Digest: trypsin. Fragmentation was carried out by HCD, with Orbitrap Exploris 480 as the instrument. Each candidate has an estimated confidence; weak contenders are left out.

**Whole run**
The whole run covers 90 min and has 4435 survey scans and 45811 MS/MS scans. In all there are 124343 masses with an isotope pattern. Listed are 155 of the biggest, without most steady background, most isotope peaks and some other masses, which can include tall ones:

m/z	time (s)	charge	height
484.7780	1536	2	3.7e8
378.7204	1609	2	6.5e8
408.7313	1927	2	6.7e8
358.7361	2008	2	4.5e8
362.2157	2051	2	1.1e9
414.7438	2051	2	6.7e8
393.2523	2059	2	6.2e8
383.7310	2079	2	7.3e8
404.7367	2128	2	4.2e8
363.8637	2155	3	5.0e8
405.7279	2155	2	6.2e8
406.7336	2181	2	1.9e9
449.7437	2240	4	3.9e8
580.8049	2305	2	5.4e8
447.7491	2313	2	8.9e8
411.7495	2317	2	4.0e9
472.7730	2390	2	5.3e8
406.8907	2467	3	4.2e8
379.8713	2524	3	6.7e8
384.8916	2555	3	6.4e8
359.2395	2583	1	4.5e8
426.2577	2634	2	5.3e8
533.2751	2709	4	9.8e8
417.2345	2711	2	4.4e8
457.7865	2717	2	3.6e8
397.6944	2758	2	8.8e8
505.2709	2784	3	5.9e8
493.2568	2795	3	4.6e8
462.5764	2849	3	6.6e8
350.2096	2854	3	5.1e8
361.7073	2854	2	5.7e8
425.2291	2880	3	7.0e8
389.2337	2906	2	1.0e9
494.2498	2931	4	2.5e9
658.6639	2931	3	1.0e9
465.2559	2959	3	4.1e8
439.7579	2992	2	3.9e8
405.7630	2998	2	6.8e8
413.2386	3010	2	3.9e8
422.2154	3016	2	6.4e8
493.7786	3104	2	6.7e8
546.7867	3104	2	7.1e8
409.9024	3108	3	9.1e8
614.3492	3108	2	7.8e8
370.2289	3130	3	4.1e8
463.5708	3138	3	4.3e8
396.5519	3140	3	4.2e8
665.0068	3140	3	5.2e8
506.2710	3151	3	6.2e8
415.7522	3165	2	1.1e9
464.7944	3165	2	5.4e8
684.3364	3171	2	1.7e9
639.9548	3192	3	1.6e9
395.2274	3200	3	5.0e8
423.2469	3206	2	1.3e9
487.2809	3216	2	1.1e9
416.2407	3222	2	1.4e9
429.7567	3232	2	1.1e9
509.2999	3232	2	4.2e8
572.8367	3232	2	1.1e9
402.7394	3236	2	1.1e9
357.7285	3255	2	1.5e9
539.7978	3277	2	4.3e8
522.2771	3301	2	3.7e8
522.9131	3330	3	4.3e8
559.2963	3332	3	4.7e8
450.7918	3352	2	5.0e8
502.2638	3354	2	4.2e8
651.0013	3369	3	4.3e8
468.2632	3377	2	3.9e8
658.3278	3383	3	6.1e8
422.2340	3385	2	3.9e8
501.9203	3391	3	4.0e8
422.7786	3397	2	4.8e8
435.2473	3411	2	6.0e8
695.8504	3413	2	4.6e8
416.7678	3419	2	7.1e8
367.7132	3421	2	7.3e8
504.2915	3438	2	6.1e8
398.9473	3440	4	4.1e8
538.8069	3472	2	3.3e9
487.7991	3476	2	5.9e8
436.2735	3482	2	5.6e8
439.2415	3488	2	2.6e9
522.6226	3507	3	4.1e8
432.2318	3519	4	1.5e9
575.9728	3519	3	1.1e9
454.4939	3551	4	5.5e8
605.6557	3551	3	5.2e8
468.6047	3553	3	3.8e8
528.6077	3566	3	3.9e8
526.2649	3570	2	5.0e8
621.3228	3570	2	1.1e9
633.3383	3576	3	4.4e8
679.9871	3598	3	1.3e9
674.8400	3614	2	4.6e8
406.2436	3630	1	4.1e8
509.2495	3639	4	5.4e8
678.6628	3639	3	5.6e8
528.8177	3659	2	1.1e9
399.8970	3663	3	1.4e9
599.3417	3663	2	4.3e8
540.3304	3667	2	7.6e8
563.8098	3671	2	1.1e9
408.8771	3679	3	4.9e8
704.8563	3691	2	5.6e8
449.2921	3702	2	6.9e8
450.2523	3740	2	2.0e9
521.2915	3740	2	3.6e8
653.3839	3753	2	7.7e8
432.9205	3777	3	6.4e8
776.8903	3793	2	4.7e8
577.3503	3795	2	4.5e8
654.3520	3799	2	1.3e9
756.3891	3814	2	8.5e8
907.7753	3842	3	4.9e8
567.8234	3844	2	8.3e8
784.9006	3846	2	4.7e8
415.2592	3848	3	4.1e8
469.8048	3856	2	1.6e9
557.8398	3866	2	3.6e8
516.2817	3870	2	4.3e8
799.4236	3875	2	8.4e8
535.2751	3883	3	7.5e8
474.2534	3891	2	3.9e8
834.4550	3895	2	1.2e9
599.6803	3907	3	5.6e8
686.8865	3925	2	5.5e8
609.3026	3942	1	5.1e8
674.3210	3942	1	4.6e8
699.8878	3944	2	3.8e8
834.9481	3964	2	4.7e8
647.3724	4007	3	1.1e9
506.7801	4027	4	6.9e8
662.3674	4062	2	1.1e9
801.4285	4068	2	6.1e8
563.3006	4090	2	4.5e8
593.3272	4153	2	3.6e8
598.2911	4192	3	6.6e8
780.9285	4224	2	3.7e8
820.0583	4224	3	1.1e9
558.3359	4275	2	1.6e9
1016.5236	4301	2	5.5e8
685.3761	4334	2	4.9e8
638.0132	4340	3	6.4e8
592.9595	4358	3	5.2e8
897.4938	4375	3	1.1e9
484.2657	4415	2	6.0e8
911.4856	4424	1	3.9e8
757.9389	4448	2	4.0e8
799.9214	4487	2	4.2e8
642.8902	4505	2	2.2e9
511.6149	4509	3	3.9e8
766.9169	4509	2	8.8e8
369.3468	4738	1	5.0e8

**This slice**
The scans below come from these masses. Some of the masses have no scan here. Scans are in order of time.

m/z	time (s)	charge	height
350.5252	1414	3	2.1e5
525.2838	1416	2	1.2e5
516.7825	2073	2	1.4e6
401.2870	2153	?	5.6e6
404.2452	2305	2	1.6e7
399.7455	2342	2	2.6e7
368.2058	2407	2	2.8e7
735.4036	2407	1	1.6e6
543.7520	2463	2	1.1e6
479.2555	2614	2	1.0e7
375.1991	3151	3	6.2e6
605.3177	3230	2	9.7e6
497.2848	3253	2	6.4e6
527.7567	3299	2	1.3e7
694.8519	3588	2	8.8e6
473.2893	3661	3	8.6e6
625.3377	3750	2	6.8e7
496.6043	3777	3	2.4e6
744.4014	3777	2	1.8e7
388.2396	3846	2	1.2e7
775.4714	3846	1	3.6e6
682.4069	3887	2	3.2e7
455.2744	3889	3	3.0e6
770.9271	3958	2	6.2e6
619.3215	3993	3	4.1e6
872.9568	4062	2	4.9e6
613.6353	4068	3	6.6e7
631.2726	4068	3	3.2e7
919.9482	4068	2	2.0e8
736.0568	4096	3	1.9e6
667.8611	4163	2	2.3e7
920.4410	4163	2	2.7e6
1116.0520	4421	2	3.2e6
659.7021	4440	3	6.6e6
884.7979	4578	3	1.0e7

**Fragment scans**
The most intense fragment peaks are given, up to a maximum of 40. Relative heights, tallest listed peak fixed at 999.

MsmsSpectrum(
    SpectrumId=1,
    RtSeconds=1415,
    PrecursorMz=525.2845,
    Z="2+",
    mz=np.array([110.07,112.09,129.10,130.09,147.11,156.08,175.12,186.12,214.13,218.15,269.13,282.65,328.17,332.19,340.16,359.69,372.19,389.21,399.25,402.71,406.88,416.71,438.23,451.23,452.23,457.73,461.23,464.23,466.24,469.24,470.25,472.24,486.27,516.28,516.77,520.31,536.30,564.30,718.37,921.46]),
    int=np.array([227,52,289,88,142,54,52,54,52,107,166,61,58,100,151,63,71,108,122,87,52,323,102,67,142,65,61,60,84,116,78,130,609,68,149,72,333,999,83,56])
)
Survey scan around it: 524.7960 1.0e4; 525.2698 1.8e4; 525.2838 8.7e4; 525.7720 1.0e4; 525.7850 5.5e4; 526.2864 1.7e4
Peaks accounted for:
| m/z | ion |
|---|---|
| 147.11 | y1 |
| 218.15 | y2 |
| 332.19 | y3 |
| 389.21 | y4 |
| 486.27 | y5 |
| 214.13 | b2 |
| 328.17 | b3 |
| 564.30 | b5 |
| 282.65 | b5^2 |
| 718.37 | b7 |
| 359.69 | b7^2 |
| 416.71 | b8^2 |
| 452.23 | b9^2 |
| 129.10 | y1-H2O |
| 130.09 | y1-NH3 |
| 372.19 | y4-NH3 |
| 469.24 | y5-NH3 |
| 536.30 | a5 |
| 516.28 | p-H2O^2 |
| 516.77 | p-NH3^2 |
| 269.13 | int PGN |
| 340.16 | int PGNA |
| 110.07 | imm(H) |
| 112.09 | imm(R-NH3) |
Proposed peptide: GRNVHPGNAK
Estimated probability: 99%

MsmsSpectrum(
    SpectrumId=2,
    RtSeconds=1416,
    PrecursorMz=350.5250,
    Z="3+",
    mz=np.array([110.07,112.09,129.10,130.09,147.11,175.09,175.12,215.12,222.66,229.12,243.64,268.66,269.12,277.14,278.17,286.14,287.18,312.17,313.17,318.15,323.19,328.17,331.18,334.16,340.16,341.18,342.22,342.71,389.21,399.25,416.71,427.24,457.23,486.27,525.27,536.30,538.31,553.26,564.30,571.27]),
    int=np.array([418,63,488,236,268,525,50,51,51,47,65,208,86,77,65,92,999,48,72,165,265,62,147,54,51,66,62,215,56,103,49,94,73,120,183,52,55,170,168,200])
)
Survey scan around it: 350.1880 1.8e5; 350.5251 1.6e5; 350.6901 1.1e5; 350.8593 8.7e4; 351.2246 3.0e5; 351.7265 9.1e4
Same neutral mass as scan 1, in a different charge state and at about the same time. Shared peaks include scan 1's b3, b5, b8^2, y1, y4 and y5.
Peaks accounted for:
| m/z | ion |
|---|---|
| 147.11 | y1 |
| 389.21 | y4 |
| 486.27 | y5 |
| 243.64 | y5^2 |
| 312.17 | y6^2 |
| 328.17 | b3 |
| 427.24 | b4 |
| 564.30 | b5 |
| 331.18 | b6^2 |
| 416.71 | b8^2 |
| 129.10 | y1-H2O |
| 130.09 | y1-NH3 |
| 399.25 | a4 |
| 536.30 | a5 |
| 269.12 | int PGN |
| 340.16 | int PGNA |
| 110.07 | imm(H) |
| 112.09 | imm(R-NH3) |
Proposed peptide: GRNVHPGNAK
Estimated probability: 99%

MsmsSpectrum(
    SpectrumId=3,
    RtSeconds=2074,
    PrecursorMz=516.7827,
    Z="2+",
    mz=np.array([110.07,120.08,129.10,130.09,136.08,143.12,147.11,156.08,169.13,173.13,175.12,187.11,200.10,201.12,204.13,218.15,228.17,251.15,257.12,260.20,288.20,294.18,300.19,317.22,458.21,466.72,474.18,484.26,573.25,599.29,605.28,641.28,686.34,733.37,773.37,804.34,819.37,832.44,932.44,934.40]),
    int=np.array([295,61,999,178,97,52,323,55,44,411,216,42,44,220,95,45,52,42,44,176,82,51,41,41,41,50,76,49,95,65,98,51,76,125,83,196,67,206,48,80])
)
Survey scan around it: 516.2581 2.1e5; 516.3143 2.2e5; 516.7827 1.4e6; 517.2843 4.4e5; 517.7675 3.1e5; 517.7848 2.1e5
Peaks accounted for:
| m/z | ion |
|---|---|
| 147.11 | y1 |
| 260.20 | y2 |
| 605.28 | y5 |
| 733.37 | y6 |
| 832.44 | y7 |
| 201.12 | b2 |
| 300.19 | b3 |
| 773.37 | b7 |
| 129.10 | y1-H2O |
| 130.09 | y1-NH3 |
| 173.13 | a2 |
| 474.18 | int KDDD |
Proposed peptide: TVVKDDDIK
Estimated probability: 99%

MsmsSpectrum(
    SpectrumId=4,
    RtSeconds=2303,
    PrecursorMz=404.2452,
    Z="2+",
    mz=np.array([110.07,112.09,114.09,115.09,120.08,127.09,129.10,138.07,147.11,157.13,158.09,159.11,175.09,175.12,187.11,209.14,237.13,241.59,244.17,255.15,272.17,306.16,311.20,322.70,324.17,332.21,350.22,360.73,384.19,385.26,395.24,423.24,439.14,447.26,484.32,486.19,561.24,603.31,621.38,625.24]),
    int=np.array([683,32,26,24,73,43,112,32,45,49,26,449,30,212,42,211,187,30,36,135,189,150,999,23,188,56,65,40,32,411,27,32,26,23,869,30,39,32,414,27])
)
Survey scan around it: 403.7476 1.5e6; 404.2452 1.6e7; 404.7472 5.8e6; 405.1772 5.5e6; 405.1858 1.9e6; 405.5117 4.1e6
Peaks accounted for:
| m/z | ion |
|---|---|
| 175.12 | y1 |
| 272.17 | y2 |
| 385.26 | y3 |
| 484.32 | y4 |
| 621.38 | y5 |
| 311.20 | y5^2 |
| 360.73 | y6^2 |
| 187.11 | b2 |
| 324.17 | b3 |
| 423.24 | b4 |
| 158.09 | y1-NH3 |
| 255.15 | y2-NH3 |
| 306.16 | b3-H2O |
| 159.11 | a2 |
| 395.24 | p-H2O^2 |
| 209.14 | int VH-CO |
| 237.13 | int VH |
| 350.22 | int HVI |
| 110.07 | imm(H) |
| 112.09 | imm(R-NH3) |
Proposed peptide: SVHVIPR
Estimated probability: 99%

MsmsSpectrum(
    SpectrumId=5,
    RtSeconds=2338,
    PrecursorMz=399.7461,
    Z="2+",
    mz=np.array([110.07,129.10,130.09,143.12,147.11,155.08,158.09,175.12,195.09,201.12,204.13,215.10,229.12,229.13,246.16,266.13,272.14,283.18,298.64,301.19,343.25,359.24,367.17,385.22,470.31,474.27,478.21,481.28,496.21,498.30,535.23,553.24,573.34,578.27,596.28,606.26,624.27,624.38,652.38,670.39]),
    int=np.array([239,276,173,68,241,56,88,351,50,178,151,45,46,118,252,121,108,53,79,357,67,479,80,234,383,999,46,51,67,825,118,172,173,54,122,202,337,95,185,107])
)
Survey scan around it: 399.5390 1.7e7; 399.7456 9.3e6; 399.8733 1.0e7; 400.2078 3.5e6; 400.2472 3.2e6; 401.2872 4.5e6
Peaks accounted for:
| m/z | ion |
|---|---|
| 147.11 | y1 |
| 204.13 | y2 |
| 301.19 | y3 |
| 272.14 | b2 |
| 385.22 | b3 |
| 498.30 | b4 |
| 652.38 | b6 |
| 129.10 | y1-H2O |
| 130.09 | y1-NH3 |
| 283.18 | y3-H2O |
| 624.38 | y6-H2O |
| 481.28 | b4-NH3 |
| 470.31 | a4 |
Proposed peptide: RDILPGK
Estimated probability: 99%
Likely co-fragmented peptide: AGHTEGAVDLAR, 3+, precursor 399.54. Ions: y1 175.12, y2 246.16, b3 266.13, y3 359.24, b4 367.17, y4 474.27, b5 496.21, b6 553.24, y5 573.34, b7 624.27

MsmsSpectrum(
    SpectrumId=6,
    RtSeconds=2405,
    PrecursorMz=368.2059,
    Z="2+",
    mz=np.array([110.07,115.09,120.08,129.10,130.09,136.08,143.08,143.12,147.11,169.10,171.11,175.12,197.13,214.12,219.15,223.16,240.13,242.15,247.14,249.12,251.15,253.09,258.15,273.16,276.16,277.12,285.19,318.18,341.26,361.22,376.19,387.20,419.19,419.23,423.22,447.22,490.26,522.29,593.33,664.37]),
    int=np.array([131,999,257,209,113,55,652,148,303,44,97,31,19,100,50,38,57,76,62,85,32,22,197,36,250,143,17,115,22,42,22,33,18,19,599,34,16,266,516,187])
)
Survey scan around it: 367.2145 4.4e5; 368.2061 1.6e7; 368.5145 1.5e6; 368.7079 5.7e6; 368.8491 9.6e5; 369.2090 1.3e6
Peaks accounted for:
| m/z | ion |
|---|---|
| 147.11 | y1 |
| 276.16 | y2 |
| 423.22 | y3 |
| 522.29 | y4 |
| 593.33 | y5 |
| 664.37 | y6 |
| 143.08 | b2 |
| 214.12 | b3 |
| 129.10 | y1-H2O |
| 130.09 | y1-NH3 |
| 258.15 | y2-H2O |
| 115.09 | a2 |
| 143.12 | int AV-CO |
| 171.11 | int AV |
| 219.15 | int VF-CO |
| 242.15 | int AAV |
| 247.14 | int VF |
| 249.12 | int FE-CO |
| 277.12 | int FE |
| 318.18 | int AVF |
| 376.19 | int VFE |
| 447.22 | int AVFE |
| 120.08 | imm(F) |
Proposed peptide: AAAVFEK
Estimated probability: 98%

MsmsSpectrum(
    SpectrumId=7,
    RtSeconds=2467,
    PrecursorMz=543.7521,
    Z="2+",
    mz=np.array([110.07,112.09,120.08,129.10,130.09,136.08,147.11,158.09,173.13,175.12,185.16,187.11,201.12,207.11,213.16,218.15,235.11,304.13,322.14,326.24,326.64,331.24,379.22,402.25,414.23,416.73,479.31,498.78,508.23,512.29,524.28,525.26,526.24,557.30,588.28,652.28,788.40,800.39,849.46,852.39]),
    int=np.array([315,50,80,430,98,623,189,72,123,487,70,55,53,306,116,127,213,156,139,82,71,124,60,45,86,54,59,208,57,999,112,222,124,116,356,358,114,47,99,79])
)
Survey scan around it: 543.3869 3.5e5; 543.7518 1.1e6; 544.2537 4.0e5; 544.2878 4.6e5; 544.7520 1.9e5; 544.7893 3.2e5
Peaks accounted for:
| m/z | ion |
|---|---|
| 147.11 | y1 |
| 652.28 | y5 |
| 326.64 | y5^2 |
| 852.39 | y7 |
| 235.11 | b2 |
| 322.14 | b3 |
| 129.10 | y1-H2O |
| 130.09 | y1-NH3 |
| 588.28 | y5-CH4SO |
| 788.40 | y7-CH4SO |
| 304.13 | b3-H2O |
| 207.11 | a2 |
| 136.08 | imm(Y) |
Proposed peptide: YASLPNM(+15.99)M(+15.99)K
Estimated probability: 99%

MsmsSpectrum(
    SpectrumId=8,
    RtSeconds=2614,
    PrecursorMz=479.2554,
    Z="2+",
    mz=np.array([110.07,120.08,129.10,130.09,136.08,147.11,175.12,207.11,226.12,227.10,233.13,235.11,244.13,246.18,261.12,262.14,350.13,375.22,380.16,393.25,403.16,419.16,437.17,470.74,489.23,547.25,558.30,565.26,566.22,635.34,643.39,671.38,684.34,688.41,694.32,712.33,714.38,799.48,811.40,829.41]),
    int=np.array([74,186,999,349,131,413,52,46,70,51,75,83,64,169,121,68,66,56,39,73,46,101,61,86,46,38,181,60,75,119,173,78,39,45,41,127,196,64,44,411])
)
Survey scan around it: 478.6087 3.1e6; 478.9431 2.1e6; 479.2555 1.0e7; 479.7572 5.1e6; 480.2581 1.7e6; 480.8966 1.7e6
Peaks accounted for:
| m/z | ion |
|---|---|
| 147.11 | y1 |
| 246.18 | y2 |
| 393.25 | y3 |
| 714.38 | y6 |
| 829.41 | y7 |
| 244.13 | b2 |
| 565.26 | b5 |
| 712.33 | b6 |
| 811.40 | b7 |
| 129.10 | y1-H2O |
| 130.09 | y1-NH3 |
| 226.12 | b2-H2O |
| 227.10 | b2-NH3 |
| 547.25 | b5-H2O |
| 694.32 | b6-H2O |
| 684.34 | a6 |
| 470.74 | p-NH3^2 |
| 207.11 | int AY-CO |
| 235.11 | int AY |
| 350.13 | int DAY |
| 437.17 | int DAYS |
| 120.08 | imm(F) |
| 136.08 | imm(Y) |
Proposed peptide: KDAYSFVK
Estimated probability: 99%
Likely co-fragmented peptide: SRVTNIKPYIDK, 3+, precursor 478.61. Ions: y2 262.14, y3 375.22, b5 558.30, y5 635.34, b6 671.38, b7 799.48

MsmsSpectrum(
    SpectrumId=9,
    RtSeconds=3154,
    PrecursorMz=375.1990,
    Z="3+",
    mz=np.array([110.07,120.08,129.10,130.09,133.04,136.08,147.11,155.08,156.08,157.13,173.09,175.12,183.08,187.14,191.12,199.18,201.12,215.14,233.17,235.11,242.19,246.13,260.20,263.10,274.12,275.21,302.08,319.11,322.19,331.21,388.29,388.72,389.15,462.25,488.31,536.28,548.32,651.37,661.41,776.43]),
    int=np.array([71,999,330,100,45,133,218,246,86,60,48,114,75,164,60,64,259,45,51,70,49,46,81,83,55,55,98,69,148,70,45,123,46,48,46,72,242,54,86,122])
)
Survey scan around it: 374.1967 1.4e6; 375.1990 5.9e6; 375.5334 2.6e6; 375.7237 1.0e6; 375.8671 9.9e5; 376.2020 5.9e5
Peaks accounted for:
| m/z | ion |
|---|---|
| 147.11 | y1 |
| 275.21 | y2 |
| 388.29 | y3 |
| 548.32 | y4 |
| 661.41 | y5 |
| 331.21 | y5^2 |
| 776.43 | y6 |
| 388.72 | y6^2 |
| 462.25 | y7^2 |
| 129.10 | y1-H2O |
| 130.09 | y1-NH3 |
| 183.08 | b2-H2O |
| 173.09 | a2 |
| 235.11 | int FD-CO |
| 242.19 | int LK |
| 246.13 | int IC(+57.02)-CO |
| 263.10 | int FD |
| 274.12 | int IC(+57.02) |
| 389.15 | int DIC(+57.02) |
| 120.08 | imm(F) |
| 133.04 | imm(C(cam)) |
Proposed peptide: EAFDIC(+57.02)LKK
Estimated probability: 99%

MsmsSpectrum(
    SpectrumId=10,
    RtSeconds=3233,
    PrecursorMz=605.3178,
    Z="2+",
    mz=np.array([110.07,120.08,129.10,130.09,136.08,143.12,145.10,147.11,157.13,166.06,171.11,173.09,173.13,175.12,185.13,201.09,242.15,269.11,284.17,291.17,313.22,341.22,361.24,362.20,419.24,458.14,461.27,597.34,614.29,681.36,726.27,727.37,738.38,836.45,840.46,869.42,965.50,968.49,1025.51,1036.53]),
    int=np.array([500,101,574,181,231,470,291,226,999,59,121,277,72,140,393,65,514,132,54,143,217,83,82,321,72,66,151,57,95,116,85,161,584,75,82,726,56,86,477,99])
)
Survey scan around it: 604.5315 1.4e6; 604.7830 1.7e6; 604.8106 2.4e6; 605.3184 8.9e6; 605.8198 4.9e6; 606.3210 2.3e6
Peaks accounted for:
| m/z | ion |
|---|---|
| 147.11 | y1 |
| 291.17 | y3 |
| 362.20 | y4 |
| 461.27 | y5 |
| 681.36 | y7 |
| 738.38 | y8 |
| 869.42 | y9 |
| 968.49 | y10 |
| 1025.51 | y11 |
| 185.13 | b2 |
| 242.15 | b3 |
| 341.22 | b4 |
| 129.10 | y1-H2O |
| 130.09 | y1-NH3 |
| 157.13 | a2 |
| 313.22 | a4 |
| 143.12 | int IG-CO |
| 171.11 | int IG |
| 136.08 | imm(Y) |
Proposed peptide: AIGVMGGYVAGSK
Estimated probability: 99%

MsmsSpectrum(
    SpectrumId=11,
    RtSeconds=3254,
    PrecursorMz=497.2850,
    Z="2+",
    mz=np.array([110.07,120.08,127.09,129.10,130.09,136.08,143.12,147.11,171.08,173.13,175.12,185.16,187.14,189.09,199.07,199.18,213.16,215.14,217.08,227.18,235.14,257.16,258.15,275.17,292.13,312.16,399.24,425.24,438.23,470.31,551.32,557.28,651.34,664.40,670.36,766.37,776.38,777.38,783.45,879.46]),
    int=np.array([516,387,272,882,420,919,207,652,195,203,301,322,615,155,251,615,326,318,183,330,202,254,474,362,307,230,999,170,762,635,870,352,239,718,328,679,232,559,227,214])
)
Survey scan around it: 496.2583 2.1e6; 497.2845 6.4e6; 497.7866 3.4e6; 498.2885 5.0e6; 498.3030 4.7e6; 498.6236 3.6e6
Peaks accounted for:
| m/z | ion |
|---|---|
| 147.11 | y1 |
| 275.17 | y2 |
| 438.23 | y3 |
| 551.32 | y4 |
| 664.40 | y5 |
| 217.08 | b2 |
| 129.10 | y1-H2O |
| 130.09 | y1-NH3 |
| 257.16 | y2-H2O |
| 258.15 | y2-NH3 |
| 199.07 | b2-H2O |
| 312.16 | b3-H2O |
| 425.24 | b4-H2O |
| 189.09 | a2 |
| 136.08 | imm(Y) |
Proposed peptide: ESILLYQK
Estimated probability: 99%

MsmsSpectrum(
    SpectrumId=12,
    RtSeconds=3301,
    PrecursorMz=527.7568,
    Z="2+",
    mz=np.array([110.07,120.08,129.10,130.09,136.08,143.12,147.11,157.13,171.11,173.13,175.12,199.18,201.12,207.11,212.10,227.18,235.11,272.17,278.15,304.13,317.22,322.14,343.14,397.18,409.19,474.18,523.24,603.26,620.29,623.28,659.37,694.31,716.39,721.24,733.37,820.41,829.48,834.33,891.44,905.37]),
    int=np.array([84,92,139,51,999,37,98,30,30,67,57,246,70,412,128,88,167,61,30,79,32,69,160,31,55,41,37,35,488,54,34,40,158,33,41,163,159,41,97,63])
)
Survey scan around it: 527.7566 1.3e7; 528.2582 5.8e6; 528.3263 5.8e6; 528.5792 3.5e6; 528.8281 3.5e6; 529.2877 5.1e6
Relative to scan 7, the neutral mass is about 31.99 Da lighter. Shared peaks include that scan's b2, b3 and y1. Moved by the same mass: that scan's y5 to 620.29, y7 to 820.41.
Peaks accounted for:
| m/z | ion |
|---|---|
| 147.11 | y1 |
| 278.15 | y2 |
| 409.19 | y3 |
| 523.24 | y4 |
| 620.29 | y5 |
| 733.37 | y6 |
| 820.41 | y7 |
| 891.44 | y8 |
| 235.11 | b2 |
| 322.14 | b3 |
| 129.10 | y1-H2O |
| 130.09 | y1-NH3 |
| 603.26 | y5-NH3 |
| 304.13 | b3-H2O |
| 207.11 | a2 |
| 173.13 | int SL-CO |
| 201.12 | int SL |
| 212.10 | int PN |
| 343.14 | int PNM |
| 474.18 | int PNMM |
| 136.08 | imm(Y) |
Proposed peptide: YASLPNMMK
Estimated probability: 99%

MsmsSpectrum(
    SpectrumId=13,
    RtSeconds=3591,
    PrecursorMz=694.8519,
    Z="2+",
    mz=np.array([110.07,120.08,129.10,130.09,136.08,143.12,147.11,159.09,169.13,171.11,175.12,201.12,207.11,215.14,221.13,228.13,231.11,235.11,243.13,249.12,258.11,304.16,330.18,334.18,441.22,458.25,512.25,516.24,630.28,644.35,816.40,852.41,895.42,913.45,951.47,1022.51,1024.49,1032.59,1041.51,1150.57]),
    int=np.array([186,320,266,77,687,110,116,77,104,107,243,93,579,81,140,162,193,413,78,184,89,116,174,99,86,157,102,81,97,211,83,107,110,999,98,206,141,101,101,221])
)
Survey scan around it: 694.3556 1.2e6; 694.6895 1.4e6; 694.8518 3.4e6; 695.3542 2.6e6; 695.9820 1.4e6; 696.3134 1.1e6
Peaks accounted for:
| m/z | ion |
|---|---|
| 175.12 | y1 |
| 458.25 | y3 |
| 644.35 | y5 |
| 816.40 | y7 |
| 913.45 | y8 |
| 1041.51 | y9 |
| 249.12 | b2 |
| 441.22 | y3-NH3 |
| 1024.49 | y9-NH3 |
| 512.25 | y9-H2O^2 |
| 231.11 | b2-H2O |
| 330.18 | b3-H2O |
| 221.13 | a2 |
| 201.12 | int TV |
| 228.13 | int VQ |
| 120.08 | imm(F) |
| 159.09 | imm(W) |
Proposed peptide: FTVQPGDSVPWR
Estimated probability: 99%

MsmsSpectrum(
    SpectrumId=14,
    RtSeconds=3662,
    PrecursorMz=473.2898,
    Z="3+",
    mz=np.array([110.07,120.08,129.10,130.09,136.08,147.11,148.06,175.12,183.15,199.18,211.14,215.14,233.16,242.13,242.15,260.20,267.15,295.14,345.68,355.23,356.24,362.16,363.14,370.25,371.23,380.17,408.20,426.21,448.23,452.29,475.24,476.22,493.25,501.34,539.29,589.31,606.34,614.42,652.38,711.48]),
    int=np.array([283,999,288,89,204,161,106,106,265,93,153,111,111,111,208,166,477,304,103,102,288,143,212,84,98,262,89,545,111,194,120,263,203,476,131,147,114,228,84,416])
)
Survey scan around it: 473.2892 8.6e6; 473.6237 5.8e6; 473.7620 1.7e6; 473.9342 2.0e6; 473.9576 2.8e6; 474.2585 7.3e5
Peaks accounted for:
| m/z | ion |
|---|---|
| 147.11 | y1 |
| 260.20 | y2 |
| 501.34 | y4 |
| 614.42 | y5 |
| 711.48 | y6 |
| 356.24 | y6^2 |
| 380.17 | b3 |
| 493.25 | b4 |
| 606.34 | b5 |
| 129.10 | y1-H2O |
| 130.09 | y1-NH3 |
| 370.25 | y3-H2O |
| 371.23 | y3-NH3 |
| 362.16 | b3-H2O |
| 363.14 | b3-NH3 |
| 475.24 | b4-H2O |
| 476.22 | b4-NH3 |
| 589.31 | b5-NH3 |
| 345.68 | b6-NH3^2 |
| 183.15 | int PI-CO |
| 211.14 | int PI |
| 215.14 | int LT |
| 242.15 | int LQ |
| 355.23 | int ILQ |
| 452.29 | int PILQ |
| 110.07 | imm(H) |
Proposed peptide: QNHLLTPILQIK
Estimated probability: 99%

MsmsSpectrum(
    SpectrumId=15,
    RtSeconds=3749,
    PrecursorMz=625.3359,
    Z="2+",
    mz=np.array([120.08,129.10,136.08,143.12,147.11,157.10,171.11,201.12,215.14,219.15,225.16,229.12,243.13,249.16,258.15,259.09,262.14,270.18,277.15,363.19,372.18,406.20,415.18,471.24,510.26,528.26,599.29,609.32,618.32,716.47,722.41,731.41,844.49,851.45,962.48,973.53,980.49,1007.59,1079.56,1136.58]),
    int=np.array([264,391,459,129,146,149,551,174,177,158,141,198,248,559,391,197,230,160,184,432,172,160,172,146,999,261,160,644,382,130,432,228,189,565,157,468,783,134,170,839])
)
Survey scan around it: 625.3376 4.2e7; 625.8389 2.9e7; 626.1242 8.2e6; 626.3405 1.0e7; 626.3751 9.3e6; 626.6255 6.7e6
Peaks accounted for:
| m/z | ion |
|---|---|
| 147.11 | y1 |
| 262.14 | y2 |
| 363.19 | y3 |
| 510.26 | y4 |
| 609.32 | y5 |
| 722.41 | y6 |
| 851.45 | y7 |
| 980.49 | y8 |
| 1079.56 | y9 |
| 1136.58 | y10 |
| 171.11 | b2 |
| 270.18 | b3 |
| 528.26 | b5 |
| 129.10 | y1-H2O |
| 962.48 | y8-H2O |
| 143.12 | a2 |
| 157.10 | int GV |
| 201.12 | int VE-CO |
| 215.14 | int EI-CO |
| 229.12 | int VE |
| 243.13 | int EI |
| 259.09 | int EE |
| 372.18 | int EEI |
| 415.18 | int GVEE |
| 471.24 | int VEEI |
| 120.08 | imm(F) |
Proposed peptide: IGVEEIVFTDK
Estimated probability: 99%

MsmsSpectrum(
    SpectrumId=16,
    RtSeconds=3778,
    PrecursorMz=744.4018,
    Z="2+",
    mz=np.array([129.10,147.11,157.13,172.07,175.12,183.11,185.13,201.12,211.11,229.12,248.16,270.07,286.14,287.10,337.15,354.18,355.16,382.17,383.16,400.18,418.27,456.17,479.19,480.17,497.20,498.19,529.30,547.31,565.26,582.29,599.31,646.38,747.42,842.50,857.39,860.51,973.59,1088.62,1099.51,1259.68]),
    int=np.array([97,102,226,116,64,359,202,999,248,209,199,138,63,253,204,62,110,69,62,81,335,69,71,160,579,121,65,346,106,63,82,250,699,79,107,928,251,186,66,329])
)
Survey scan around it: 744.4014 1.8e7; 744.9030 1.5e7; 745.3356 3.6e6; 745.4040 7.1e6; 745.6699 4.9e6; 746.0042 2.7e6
Peaks accounted for:
| m/z | ion |
|---|---|
| 147.11 | y1 |
| 248.16 | y2 |
| 418.27 | y4 |
| 547.31 | y5 |
| 646.38 | y6 |
| 747.42 | y7 |
| 860.51 | y8 |
| 973.59 | y9 |
| 1088.62 | y10 |
| 1259.68 | y12 |
| 229.12 | b2 |
| 286.14 | b3 |
| 400.18 | b4 |
| 129.10 | y1-H2O |
| 529.30 | y5-H2O |
| 842.50 | y8-H2O |
| 211.11 | b2-H2O |
| 382.17 | b4-H2O |
| 383.16 | b4-NH3 |
| 497.20 | b5-H2O |
| 201.12 | a2 |
| 172.07 | int GN |
| 287.10 | int GND |
Proposed peptide: EVGNDILTVEGLTK
Estimated probability: 99%

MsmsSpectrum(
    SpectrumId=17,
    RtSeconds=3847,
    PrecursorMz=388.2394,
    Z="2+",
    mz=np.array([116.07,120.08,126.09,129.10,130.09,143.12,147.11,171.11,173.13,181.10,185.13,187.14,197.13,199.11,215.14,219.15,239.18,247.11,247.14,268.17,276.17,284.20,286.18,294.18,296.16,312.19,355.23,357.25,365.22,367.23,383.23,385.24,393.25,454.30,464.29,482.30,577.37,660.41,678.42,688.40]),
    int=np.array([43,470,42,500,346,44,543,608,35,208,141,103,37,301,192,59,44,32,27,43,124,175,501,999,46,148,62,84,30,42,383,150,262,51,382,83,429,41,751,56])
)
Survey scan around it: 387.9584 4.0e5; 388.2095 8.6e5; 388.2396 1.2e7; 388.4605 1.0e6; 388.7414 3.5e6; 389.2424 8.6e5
Peaks accounted for:
| m/z | ion |
|---|---|
| 147.11 | y1 |
| 294.18 | y2 |
| 393.25 | y3 |
| 464.29 | y4 |
| 577.37 | y5 |
| 678.42 | y6 |
| 199.11 | b2 |
| 312.19 | b3 |
| 383.23 | b4 |
| 482.30 | b5 |
| 129.10 | y1-H2O |
| 130.09 | y1-NH3 |
| 276.17 | y2-H2O |
| 660.41 | y6-H2O |
| 181.10 | b2-H2O |
| 365.22 | b4-H2O |
| 171.11 | a2 |
| 284.20 | a3 |
| 355.23 | a4 |
| 454.30 | a5 |
| 185.13 | int LA |
| 187.14 | int TL-CO |
| 197.13 | int TL-H2O |
| 215.14 | int TL |
| 219.15 | int VF-CO |
| 247.14 | int VF |
| 268.17 | int TLA-H2O |
| 286.18 | int TLA |
| 385.24 | int TLAV |
| 120.08 | imm(F) |
Proposed peptide: PTLAVFK
Estimated probability: 99%

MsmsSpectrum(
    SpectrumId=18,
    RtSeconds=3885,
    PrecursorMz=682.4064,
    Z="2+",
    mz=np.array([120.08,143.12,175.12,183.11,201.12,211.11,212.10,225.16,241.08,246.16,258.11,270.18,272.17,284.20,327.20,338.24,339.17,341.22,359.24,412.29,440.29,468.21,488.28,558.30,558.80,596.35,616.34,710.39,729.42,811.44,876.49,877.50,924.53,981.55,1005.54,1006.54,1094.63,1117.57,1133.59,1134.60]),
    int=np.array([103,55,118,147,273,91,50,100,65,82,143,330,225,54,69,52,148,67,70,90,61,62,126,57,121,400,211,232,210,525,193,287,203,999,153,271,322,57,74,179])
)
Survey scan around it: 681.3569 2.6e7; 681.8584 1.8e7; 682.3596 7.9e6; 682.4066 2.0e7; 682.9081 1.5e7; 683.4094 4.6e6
Peaks accounted for:
| m/z | ion |
|---|---|
| 175.12 | y1 |
| 272.17 | y2 |
| 596.35 | y5 |
| 710.39 | y6 |
| 811.44 | y7 |
| 924.53 | y8 |
| 981.55 | y9 |
| 1094.63 | y10 |
| 270.18 | b3 |
| 440.29 | b5 |
| 412.29 | a5 |
| 212.10 | int NP |
| 284.20 | int GIL |
| 341.22 | int GILG |
Proposed peptide: VGILGLTNPNIPR
Estimated probability: 99%
Likely co-fragmented peptide: EVQEFLQEIAR, 2+, precursor 681.36. Ions: y2 246.16, y3 359.24, y4 488.28, y5 616.34, y6 729.42, y7 876.49, y8 1005.54, y9 1133.59

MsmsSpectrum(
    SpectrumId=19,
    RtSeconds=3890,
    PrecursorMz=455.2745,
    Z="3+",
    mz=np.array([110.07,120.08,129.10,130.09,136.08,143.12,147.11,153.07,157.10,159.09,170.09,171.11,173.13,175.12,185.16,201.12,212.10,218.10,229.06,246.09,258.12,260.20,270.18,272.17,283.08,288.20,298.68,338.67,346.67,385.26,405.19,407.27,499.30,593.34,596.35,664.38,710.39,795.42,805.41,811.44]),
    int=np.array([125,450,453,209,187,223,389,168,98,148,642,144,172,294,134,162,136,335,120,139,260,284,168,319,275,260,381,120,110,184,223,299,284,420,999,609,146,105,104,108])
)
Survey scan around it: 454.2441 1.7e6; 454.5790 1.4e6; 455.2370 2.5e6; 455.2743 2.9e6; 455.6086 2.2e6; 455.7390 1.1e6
The same neutral mass as scan 18, at another charge and at about the same time. The peaks in common include that scan's b3, y1, y2, y5, y6 and y7.
Peaks accounted for:
| m/z | ion |
|---|---|
| 175.12 | y1 |
| 272.17 | y2 |
| 385.26 | y3 |
| 499.30 | y4 |
| 596.35 | y5 |
| 298.68 | y5^2 |
| 710.39 | y6 |
| 811.44 | y7 |
| 157.10 | b2 |
| 270.18 | b3 |
| 129.10 | a2 |
Proposed peptide: VGILGLTNPNIPR
Estimated probability: 99%
Likely co-fragmented peptide: NMAWFLK, 2+, precursor 455.24. Ions: y1 147.11, b2 246.09, y2 260.20, y3 407.27, y4 593.34, y5 664.38, y6 795.42

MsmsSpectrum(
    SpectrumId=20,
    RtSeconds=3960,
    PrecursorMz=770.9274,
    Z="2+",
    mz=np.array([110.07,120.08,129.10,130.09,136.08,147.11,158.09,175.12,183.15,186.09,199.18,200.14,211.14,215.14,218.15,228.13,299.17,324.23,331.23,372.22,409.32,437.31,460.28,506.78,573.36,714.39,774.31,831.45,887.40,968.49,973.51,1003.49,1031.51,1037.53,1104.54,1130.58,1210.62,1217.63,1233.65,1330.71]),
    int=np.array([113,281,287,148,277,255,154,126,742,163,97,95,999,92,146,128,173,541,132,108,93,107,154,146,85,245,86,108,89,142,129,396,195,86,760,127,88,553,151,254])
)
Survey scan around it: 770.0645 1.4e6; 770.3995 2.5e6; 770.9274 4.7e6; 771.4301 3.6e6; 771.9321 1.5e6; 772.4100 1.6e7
Peaks accounted for:
| m/z | ion |
|---|---|
| 147.11 | y1 |
| 218.15 | y2 |
| 331.23 | y3 |
| 460.28 | y4 |
| 573.36 | y5 |
| 831.45 | y7 |
| 1003.49 | y9 |
| 1104.54 | y10 |
| 1217.63 | y11 |
| 1330.71 | y12 |
| 714.39 | y13^2 |
| 211.14 | b2 |
| 324.23 | b3 |
| 437.31 | b4 |
| 968.49 | b9 |
| 1210.62 | b11 |
| 129.10 | y1-H2O |
| 130.09 | y1-NH3 |
| 200.14 | y2-H2O |
| 183.15 | a2 |
| 409.32 | a4 |
| 215.14 | int LT |
Proposed peptide: IPLLTGDEEIELAK
Estimated probability: 99%

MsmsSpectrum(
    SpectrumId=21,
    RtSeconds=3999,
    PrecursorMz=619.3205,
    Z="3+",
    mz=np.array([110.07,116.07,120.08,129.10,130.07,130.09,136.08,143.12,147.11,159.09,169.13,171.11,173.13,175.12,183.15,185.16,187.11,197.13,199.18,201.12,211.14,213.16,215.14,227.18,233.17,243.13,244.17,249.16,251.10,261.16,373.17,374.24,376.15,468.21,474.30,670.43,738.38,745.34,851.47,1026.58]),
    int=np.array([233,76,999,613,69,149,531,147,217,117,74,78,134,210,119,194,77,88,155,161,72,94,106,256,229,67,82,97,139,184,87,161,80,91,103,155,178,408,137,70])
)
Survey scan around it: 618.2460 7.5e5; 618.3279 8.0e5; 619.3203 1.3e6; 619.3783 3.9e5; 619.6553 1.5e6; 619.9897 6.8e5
Peaks accounted for:
| m/z | ion |
|---|---|
| 147.11 | y1 |
| 745.34 | y6 |
| 373.17 | y6^2 |
| 738.38 | b6 |
| 851.47 | b7 |
| 129.10 | y1-H2O |
| 130.09 | y1-NH3 |
| 374.24 | int IFL |
| 120.08 | imm(F) |
| 136.08 | imm(Y) |
Proposed peptide: KYEAVFIFLPNEEEK
Estimated probability: 90%

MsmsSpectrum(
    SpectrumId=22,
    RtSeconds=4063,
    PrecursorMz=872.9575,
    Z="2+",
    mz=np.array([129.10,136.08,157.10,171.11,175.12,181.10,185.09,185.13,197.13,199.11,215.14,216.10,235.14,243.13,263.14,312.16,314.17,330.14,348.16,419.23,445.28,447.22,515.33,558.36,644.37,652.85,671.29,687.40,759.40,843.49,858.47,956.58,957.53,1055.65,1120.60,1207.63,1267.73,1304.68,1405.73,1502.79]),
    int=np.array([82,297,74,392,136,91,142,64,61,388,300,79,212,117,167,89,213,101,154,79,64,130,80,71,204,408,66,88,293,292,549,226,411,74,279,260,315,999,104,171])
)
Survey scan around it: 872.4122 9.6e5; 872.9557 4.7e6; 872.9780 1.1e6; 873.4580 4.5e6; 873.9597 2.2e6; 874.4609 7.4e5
Peaks accounted for:
| m/z | ion |
|---|---|
| 175.12 | y1 |
| 515.33 | y4 |
| 644.37 | y5 |
| 759.40 | y6 |
| 858.47 | y7 |
| 957.53 | y8 |
| 1120.60 | y9 |
| 1207.63 | y10 |
| 1304.68 | y11 |
| 652.85 | y11^2 |
| 1405.73 | y12 |
| 1502.79 | y13 |
| 243.13 | b2 |
| 215.14 | a2 |
| 157.10 | int PS-CO |
| 171.11 | int PT-CO |
| 181.10 | int PT-H2O |
| 185.09 | int PS |
| 199.11 | int PT |
| 235.14 | int YV-CO |
| 263.14 | int YV |
| 314.17 | int VVD |
| 330.14 | int PSY-H2O |
| 348.16 | int PSY |
| 447.22 | int PSYV |
| 136.08 | imm(Y) |
Proposed peptide: ELPTPSYVVDENLLR
Estimated probability: 99%

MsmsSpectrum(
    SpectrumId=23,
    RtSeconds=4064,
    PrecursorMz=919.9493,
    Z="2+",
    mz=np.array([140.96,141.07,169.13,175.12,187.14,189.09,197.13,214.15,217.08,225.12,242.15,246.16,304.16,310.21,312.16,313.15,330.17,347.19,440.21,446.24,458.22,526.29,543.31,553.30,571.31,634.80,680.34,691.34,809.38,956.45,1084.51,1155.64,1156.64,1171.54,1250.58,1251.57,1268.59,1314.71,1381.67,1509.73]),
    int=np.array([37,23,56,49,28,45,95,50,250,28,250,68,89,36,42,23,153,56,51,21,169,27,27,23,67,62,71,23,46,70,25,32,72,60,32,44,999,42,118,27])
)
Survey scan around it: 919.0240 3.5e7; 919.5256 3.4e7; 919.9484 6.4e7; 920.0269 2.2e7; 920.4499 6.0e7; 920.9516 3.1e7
Peaks accounted for:
| m/z | ion |
|---|---|
| 175.12 | y1 |
| 246.16 | y2 |
| 446.24 | y4 |
| 680.34 | y6 |
| 809.38 | y7 |
| 956.45 | y8 |
| 1084.51 | y9 |
| 1171.54 | y10 |
| 1268.59 | y11 |
| 634.80 | y11^2 |
| 1381.67 | y12 |
| 691.34 | y12^2 |
| 1509.73 | y13 |
| 217.08 | b2 |
| 330.17 | b3 |
| 458.22 | b4 |
| 571.31 | b5 |
| 1250.58 | y11-H2O |
| 1251.57 | y11-NH3 |
| 312.16 | b3-H2O |
| 440.21 | b4-H2O |
| 553.30 | b5-H2O |
| 189.09 | a2 |
| 543.31 | a5 |
| 214.15 | int IQ-CO |
| 242.15 | int IQ |
| 313.15 | int PSQ |
Proposed peptide: SEIQLPSQFESFAEAR
Estimated probability: 99%

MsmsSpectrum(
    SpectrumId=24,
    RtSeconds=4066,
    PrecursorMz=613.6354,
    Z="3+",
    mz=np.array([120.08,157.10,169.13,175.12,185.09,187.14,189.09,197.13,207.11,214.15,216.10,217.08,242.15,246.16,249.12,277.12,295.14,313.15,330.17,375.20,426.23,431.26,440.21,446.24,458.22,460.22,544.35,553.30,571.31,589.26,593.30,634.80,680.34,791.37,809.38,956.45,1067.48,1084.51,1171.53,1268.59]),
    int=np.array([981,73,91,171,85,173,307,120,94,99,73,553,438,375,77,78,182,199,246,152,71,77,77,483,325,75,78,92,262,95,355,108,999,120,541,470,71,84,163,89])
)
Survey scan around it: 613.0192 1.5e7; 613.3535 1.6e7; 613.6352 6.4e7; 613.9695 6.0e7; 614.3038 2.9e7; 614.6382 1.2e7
Same neutral mass as scan 23, at another charge and at about the same time. The peaks in common include that scan's y4, y6, y7, y8, y9, y10, y11 and y11^2.
Peaks accounted for:
| m/z | ion |
|---|---|
| 175.12 | y1 |
| 246.16 | y2 |
| 375.20 | y3 |
| 446.24 | y4 |
| 593.30 | y5 |
| 680.34 | y6 |
| 809.38 | y7 |
| 956.45 | y8 |
| 1084.51 | y9 |
| 1171.53 | y10 |
| 1268.59 | y11 |
| 634.80 | y11^2 |
| 217.08 | b2 |
| 330.17 | b3 |
| 458.22 | b4 |
| 571.31 | b5 |
| 791.37 | y7-H2O |
| 1067.48 | y9-NH3 |
| 440.21 | b4-H2O |
| 553.30 | b5-H2O |
| 189.09 | a2 |
| 157.10 | int PS-CO |
| 185.09 | int PS |
| 214.15 | int IQ-CO |
| 216.10 | int SQ |
| 242.15 | int IQ |
| 249.12 | int FE-CO |
| 277.12 | int FE |
| 295.14 | int PSQ-H2O |
| 313.15 | int PSQ |
| 426.23 | int QLPS |
| 460.22 | int PSQF |
| 589.26 | int PSQFE |
| 120.08 | imm(F) |
Proposed peptide: SEIQLPSQFESFAEAR
Estimated probability: 99%

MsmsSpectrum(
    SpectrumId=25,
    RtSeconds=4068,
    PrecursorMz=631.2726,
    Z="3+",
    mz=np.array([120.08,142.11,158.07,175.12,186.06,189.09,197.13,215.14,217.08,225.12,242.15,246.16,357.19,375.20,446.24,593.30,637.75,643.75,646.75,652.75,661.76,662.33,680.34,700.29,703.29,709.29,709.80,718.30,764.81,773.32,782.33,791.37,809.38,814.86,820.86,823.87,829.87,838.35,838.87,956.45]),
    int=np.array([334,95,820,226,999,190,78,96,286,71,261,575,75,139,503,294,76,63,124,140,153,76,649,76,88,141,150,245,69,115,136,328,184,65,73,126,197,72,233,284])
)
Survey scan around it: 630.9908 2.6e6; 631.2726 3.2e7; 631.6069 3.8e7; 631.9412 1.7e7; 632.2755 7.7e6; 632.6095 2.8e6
Peaks accounted for: none made
Proposed peptide: unassigned

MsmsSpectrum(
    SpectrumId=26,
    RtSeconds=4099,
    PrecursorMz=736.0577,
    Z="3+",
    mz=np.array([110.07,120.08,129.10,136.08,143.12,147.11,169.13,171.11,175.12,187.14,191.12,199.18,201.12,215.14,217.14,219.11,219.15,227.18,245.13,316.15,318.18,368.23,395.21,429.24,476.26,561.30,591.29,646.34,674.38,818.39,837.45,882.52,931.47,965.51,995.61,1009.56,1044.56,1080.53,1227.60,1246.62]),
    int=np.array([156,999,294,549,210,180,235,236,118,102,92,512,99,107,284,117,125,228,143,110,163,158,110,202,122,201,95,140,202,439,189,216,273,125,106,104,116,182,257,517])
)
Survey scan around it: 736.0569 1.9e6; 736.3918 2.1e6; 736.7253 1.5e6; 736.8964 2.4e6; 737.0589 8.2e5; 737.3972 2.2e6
Peaks accounted for:
| m/z | ion |
|---|---|
| 147.11 | y1 |
| 187.14 | y3^2 |
| 368.23 | y7^2 |
| 882.52 | y8 |
| 995.61 | y9 |
| 171.11 | b2 |
| 318.18 | b3 |
| 129.10 | y1-H2O |
| 143.12 | a2 |
| 476.26 | int PGAHI |
| 110.07 | imm(H) |
| 120.08 | imm(F) |
| 136.08 | imm(Y) |
Proposed peptide: VAFVDPSSTSGYLFPGAHIIK
Estimated probability: 90%
Likely co-fragmented peptide: LMFDQYISLEGR, 2+, precursor 736.37. Ions: y1 175.12, b2 245.13, y5 561.30, y6 674.38, y7 837.45, y8 965.51, y9 1080.53, y10 1227.60

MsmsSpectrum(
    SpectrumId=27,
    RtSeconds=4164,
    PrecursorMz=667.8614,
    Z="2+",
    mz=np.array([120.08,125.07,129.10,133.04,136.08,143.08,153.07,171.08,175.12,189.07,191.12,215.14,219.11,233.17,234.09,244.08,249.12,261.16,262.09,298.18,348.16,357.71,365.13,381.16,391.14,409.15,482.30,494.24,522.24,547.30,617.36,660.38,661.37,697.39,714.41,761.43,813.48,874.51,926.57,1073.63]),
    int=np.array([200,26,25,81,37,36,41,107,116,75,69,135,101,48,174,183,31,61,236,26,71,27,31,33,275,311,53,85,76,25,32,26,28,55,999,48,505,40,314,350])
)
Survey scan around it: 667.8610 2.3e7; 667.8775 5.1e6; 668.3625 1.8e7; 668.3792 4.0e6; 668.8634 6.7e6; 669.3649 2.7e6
Peaks accounted for:
| m/z | ion |
|---|---|
| 175.12 | y1 |
| 617.36 | y5 |
| 714.41 | y6 |
| 357.71 | y6^2 |
| 813.48 | y7 |
| 926.57 | y8 |
| 1073.63 | y9 |
| 262.09 | b2 |
| 409.15 | b3 |
| 522.24 | b4 |
| 697.39 | y6-NH3 |
| 244.08 | b2-H2O |
| 391.14 | b3-H2O |
| 133.04 | a1 |
| 234.09 | a2 |
| 381.16 | a3 |
| 494.24 | a4 |
| 233.17 | int FI-CO |
| 249.12 | int TF |
| 261.16 | int FI |
| 298.18 | int PSI |
| 120.08 | imm(F) |
Proposed peptide: C(+57.02)TFIVPSILER
Estimated probability: 99%

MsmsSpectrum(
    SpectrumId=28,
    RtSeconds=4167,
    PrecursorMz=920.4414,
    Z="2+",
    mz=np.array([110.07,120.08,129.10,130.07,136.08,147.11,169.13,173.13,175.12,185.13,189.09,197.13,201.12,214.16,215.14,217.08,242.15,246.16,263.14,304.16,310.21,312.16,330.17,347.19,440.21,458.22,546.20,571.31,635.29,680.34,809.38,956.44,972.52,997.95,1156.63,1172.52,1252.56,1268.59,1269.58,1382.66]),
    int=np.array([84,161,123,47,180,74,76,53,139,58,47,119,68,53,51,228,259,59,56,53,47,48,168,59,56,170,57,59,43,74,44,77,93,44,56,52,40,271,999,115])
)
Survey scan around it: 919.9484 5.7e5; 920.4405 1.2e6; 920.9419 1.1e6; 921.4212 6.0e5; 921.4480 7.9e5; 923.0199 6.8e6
Compared with scan 24, this peptide measures about 0.98 Da heavier. Shared peaks include that scan's b3, b4, b5, y1, y2, y6, y7 and y8. Shifted by that mass, divided by the ion's charge: that scan's y10 to 1172.52, y11 to 1269.58, y11^2 to 635.29.
Peaks accounted for:
| m/z | ion |
|---|---|
| 175.12 | y1 |
| 246.16 | y2 |
| 680.34 | y6 |
| 809.38 | y7 |
| 956.44 | y8 |
| 1172.52 | y10 |
| 1269.58 | y11 |
| 635.29 | y11^2 |
| 1382.66 | y12 |
| 217.08 | b2 |
| 330.17 | b3 |
| 458.22 | b4 |
| 571.31 | b5 |
| 1252.56 | y11-NH3 |
| 312.16 | b3-H2O |
| 440.21 | b4-H2O |
| 189.09 | a2 |
| 214.16 | int IQ-CO |
| 242.15 | int IQ |
| 120.08 | imm(F) |
Proposed peptide: SEIQLPSQ(+0.98)FESFAEAR
Estimated probability: 95%

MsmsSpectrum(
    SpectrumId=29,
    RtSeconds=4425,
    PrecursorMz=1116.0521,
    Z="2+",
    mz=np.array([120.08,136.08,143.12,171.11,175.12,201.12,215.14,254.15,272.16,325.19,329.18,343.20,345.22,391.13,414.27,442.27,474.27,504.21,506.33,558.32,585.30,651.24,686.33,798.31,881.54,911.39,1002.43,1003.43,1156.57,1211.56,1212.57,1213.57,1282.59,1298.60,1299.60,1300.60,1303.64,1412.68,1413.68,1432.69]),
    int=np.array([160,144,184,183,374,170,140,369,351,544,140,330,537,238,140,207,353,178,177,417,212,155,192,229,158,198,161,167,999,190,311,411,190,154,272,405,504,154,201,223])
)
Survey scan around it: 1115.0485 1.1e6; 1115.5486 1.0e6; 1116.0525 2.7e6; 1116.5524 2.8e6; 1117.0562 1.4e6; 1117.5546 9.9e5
Peaks accounted for:
| m/z | ion |
|---|---|
| 506.33 | y4 |
| 1156.57 | y9 |
| 1303.64 | y10 |
| 1432.69 | y11 |
| 171.11 | b2 |
| 272.16 | b3 |
| 343.20 | b4 |
| 442.27 | b5 |
| 254.15 | b3-H2O |
| 325.19 | b4-H2O |
| 143.12 | a2 |
| 414.27 | a5 |
| 215.14 | int IT |
| 391.13 | int C(+57.02)TE |
| 798.31 | int PYC(+57.02)TEF |
| 120.08 | imm(F) |
| 136.08 | imm(Y) |
Proposed peptide: GITAVEDLEFPYC(+57.02)TEFLVK
Estimated probability: 99%

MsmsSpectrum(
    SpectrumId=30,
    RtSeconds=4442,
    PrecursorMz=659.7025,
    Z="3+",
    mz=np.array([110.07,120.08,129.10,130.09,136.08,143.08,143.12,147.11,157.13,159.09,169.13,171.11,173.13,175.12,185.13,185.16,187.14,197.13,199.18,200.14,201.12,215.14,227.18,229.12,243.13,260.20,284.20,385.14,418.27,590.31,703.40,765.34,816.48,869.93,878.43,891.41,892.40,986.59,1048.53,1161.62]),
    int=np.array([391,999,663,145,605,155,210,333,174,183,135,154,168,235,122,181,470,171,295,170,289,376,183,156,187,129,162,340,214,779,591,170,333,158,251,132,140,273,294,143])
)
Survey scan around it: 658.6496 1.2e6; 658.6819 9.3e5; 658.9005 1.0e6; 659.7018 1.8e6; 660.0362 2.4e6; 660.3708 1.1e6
Peaks accounted for:
| m/z | ion |
|---|---|
| 147.11 | y1 |
| 260.20 | y2 |
| 418.27 | y4 |
| 590.31 | y6 |
| 703.40 | y7 |
| 816.48 | y8 |
| 986.59 | y10 |
| 765.34 | b7 |
| 878.43 | b8 |
| 1048.53 | b10 |
| 1161.62 | b11 |
| 129.10 | y1-H2O |
| 130.09 | y1-NH3 |
| 201.12 | y4-NH3^2 |
| 143.12 | int LG-CO |
| 171.11 | int LG |
| 187.14 | int TL-CO |
| 197.13 | int TL-H2O |
| 199.18 | int LL-CO |
| 215.14 | int TL |
| 227.18 | int LL |
| 284.20 | int LLG |
| 136.08 | imm(Y) |
Proposed peptide: GTKEEGYLLGLLLGDGTLK
Estimated probability: 99%

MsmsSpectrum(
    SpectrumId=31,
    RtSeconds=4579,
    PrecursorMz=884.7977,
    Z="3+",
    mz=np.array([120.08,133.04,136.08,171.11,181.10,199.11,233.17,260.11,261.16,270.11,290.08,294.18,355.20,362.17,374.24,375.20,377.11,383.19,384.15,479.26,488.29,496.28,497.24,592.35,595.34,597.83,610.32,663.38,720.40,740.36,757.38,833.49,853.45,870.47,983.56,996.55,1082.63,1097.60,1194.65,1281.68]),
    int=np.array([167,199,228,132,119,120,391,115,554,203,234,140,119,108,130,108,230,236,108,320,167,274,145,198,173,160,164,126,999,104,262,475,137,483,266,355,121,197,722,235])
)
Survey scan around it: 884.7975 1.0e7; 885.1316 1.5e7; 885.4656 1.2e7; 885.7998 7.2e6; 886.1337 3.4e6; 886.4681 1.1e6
Peaks accounted for:
| m/z | ion |
|---|---|
| 294.18 | y2 |
| 479.26 | y4 |
| 592.35 | y5 |
| 663.38 | y6 |
| 720.40 | y7 |
| 833.49 | y8 |
| 996.55 | y9 |
| 1097.60 | y10 |
| 1194.65 | y11 |
| 597.83 | y11^2 |
| 1281.68 | y12 |
| 261.16 | b2 |
| 374.24 | b3 |
| 488.29 | b4 |
| 757.38 | b7 |
| 870.47 | b8 |
| 983.56 | b9 |
| 1082.63 | b10 |
| 740.36 | b7-NH3 |
| 853.45 | b8-NH3 |
| 233.17 | a2 |
| 171.11 | int LG |
| 181.10 | int PT-H2O |
| 199.11 | int PT |
| 260.11 | int VC(+57.02) |
| 270.11 | int PGD |
| 290.08 | int C(+57.02)E |
| 362.17 | int PTY |
| 375.20 | int FIN |
| 377.11 | int C(+57.02)ES |
| 383.19 | int PGDI |
| 384.15 | int NPGD |
| 496.28 | int PGDII |
| 595.34 | int PGDIIV |
| 120.08 | imm(F) |
| 133.04 | imm(C(cam)) |
| 136.08 | imm(Y) |
Proposed peptide: IFINPGDIIVC(+57.02)ESPTYLGAINAFK
Estimated probability: 99%

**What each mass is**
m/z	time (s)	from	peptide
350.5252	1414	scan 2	GRNVHPGNAK
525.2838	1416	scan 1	GRNVHPGNAK
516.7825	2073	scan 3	TVVKDDDIK
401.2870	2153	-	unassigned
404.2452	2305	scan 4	SVHVIPR
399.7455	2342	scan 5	RDILPGK
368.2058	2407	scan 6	AAAVFEK
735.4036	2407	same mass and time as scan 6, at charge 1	AAAVFEK
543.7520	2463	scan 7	YASLPNM(+15.99)M(+15.99)K
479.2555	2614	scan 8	KDAYSFVK
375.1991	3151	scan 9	EAFDIC(+57.02)LKK
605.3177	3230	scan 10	AIGVMGGYVAGSK
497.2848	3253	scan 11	ESILLYQK
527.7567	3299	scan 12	YASLPNMMK
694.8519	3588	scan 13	FTVQPGDSVPWR
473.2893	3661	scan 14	QNHLLTPILQIK
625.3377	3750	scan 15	IGVEEIVFTDK
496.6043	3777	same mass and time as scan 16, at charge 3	EVGNDILTVEGLTK
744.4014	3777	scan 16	EVGNDILTVEGLTK
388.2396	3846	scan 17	PTLAVFK
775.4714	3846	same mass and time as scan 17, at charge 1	PTLAVFK
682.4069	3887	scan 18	VGILGLTNPNIPR
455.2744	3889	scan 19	VGILGLTNPNIPR
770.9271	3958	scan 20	IPLLTGDEEIELAK
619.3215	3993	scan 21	KYEAVFIFLPNEEEK
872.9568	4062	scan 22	ELPTPSYVVDENLLR
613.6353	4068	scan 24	SEIQLPSQFESFAEAR
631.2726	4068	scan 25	unassigned
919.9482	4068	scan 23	SEIQLPSQFESFAEAR
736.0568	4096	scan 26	VAFVDPSSTSGYLFPGAHIIK
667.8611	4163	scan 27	C(+57.02)TFIVPSILER
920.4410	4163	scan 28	SEIQLPSQ(+0.98)FESFAEAR
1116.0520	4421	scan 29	GITAVEDLEFPYC(+57.02)TEFLVK
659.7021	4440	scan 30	GTKEEGYLLGLLLGDGTLK
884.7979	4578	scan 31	IFINPGDIIVC(+57.02)ESPTYLGAINAFK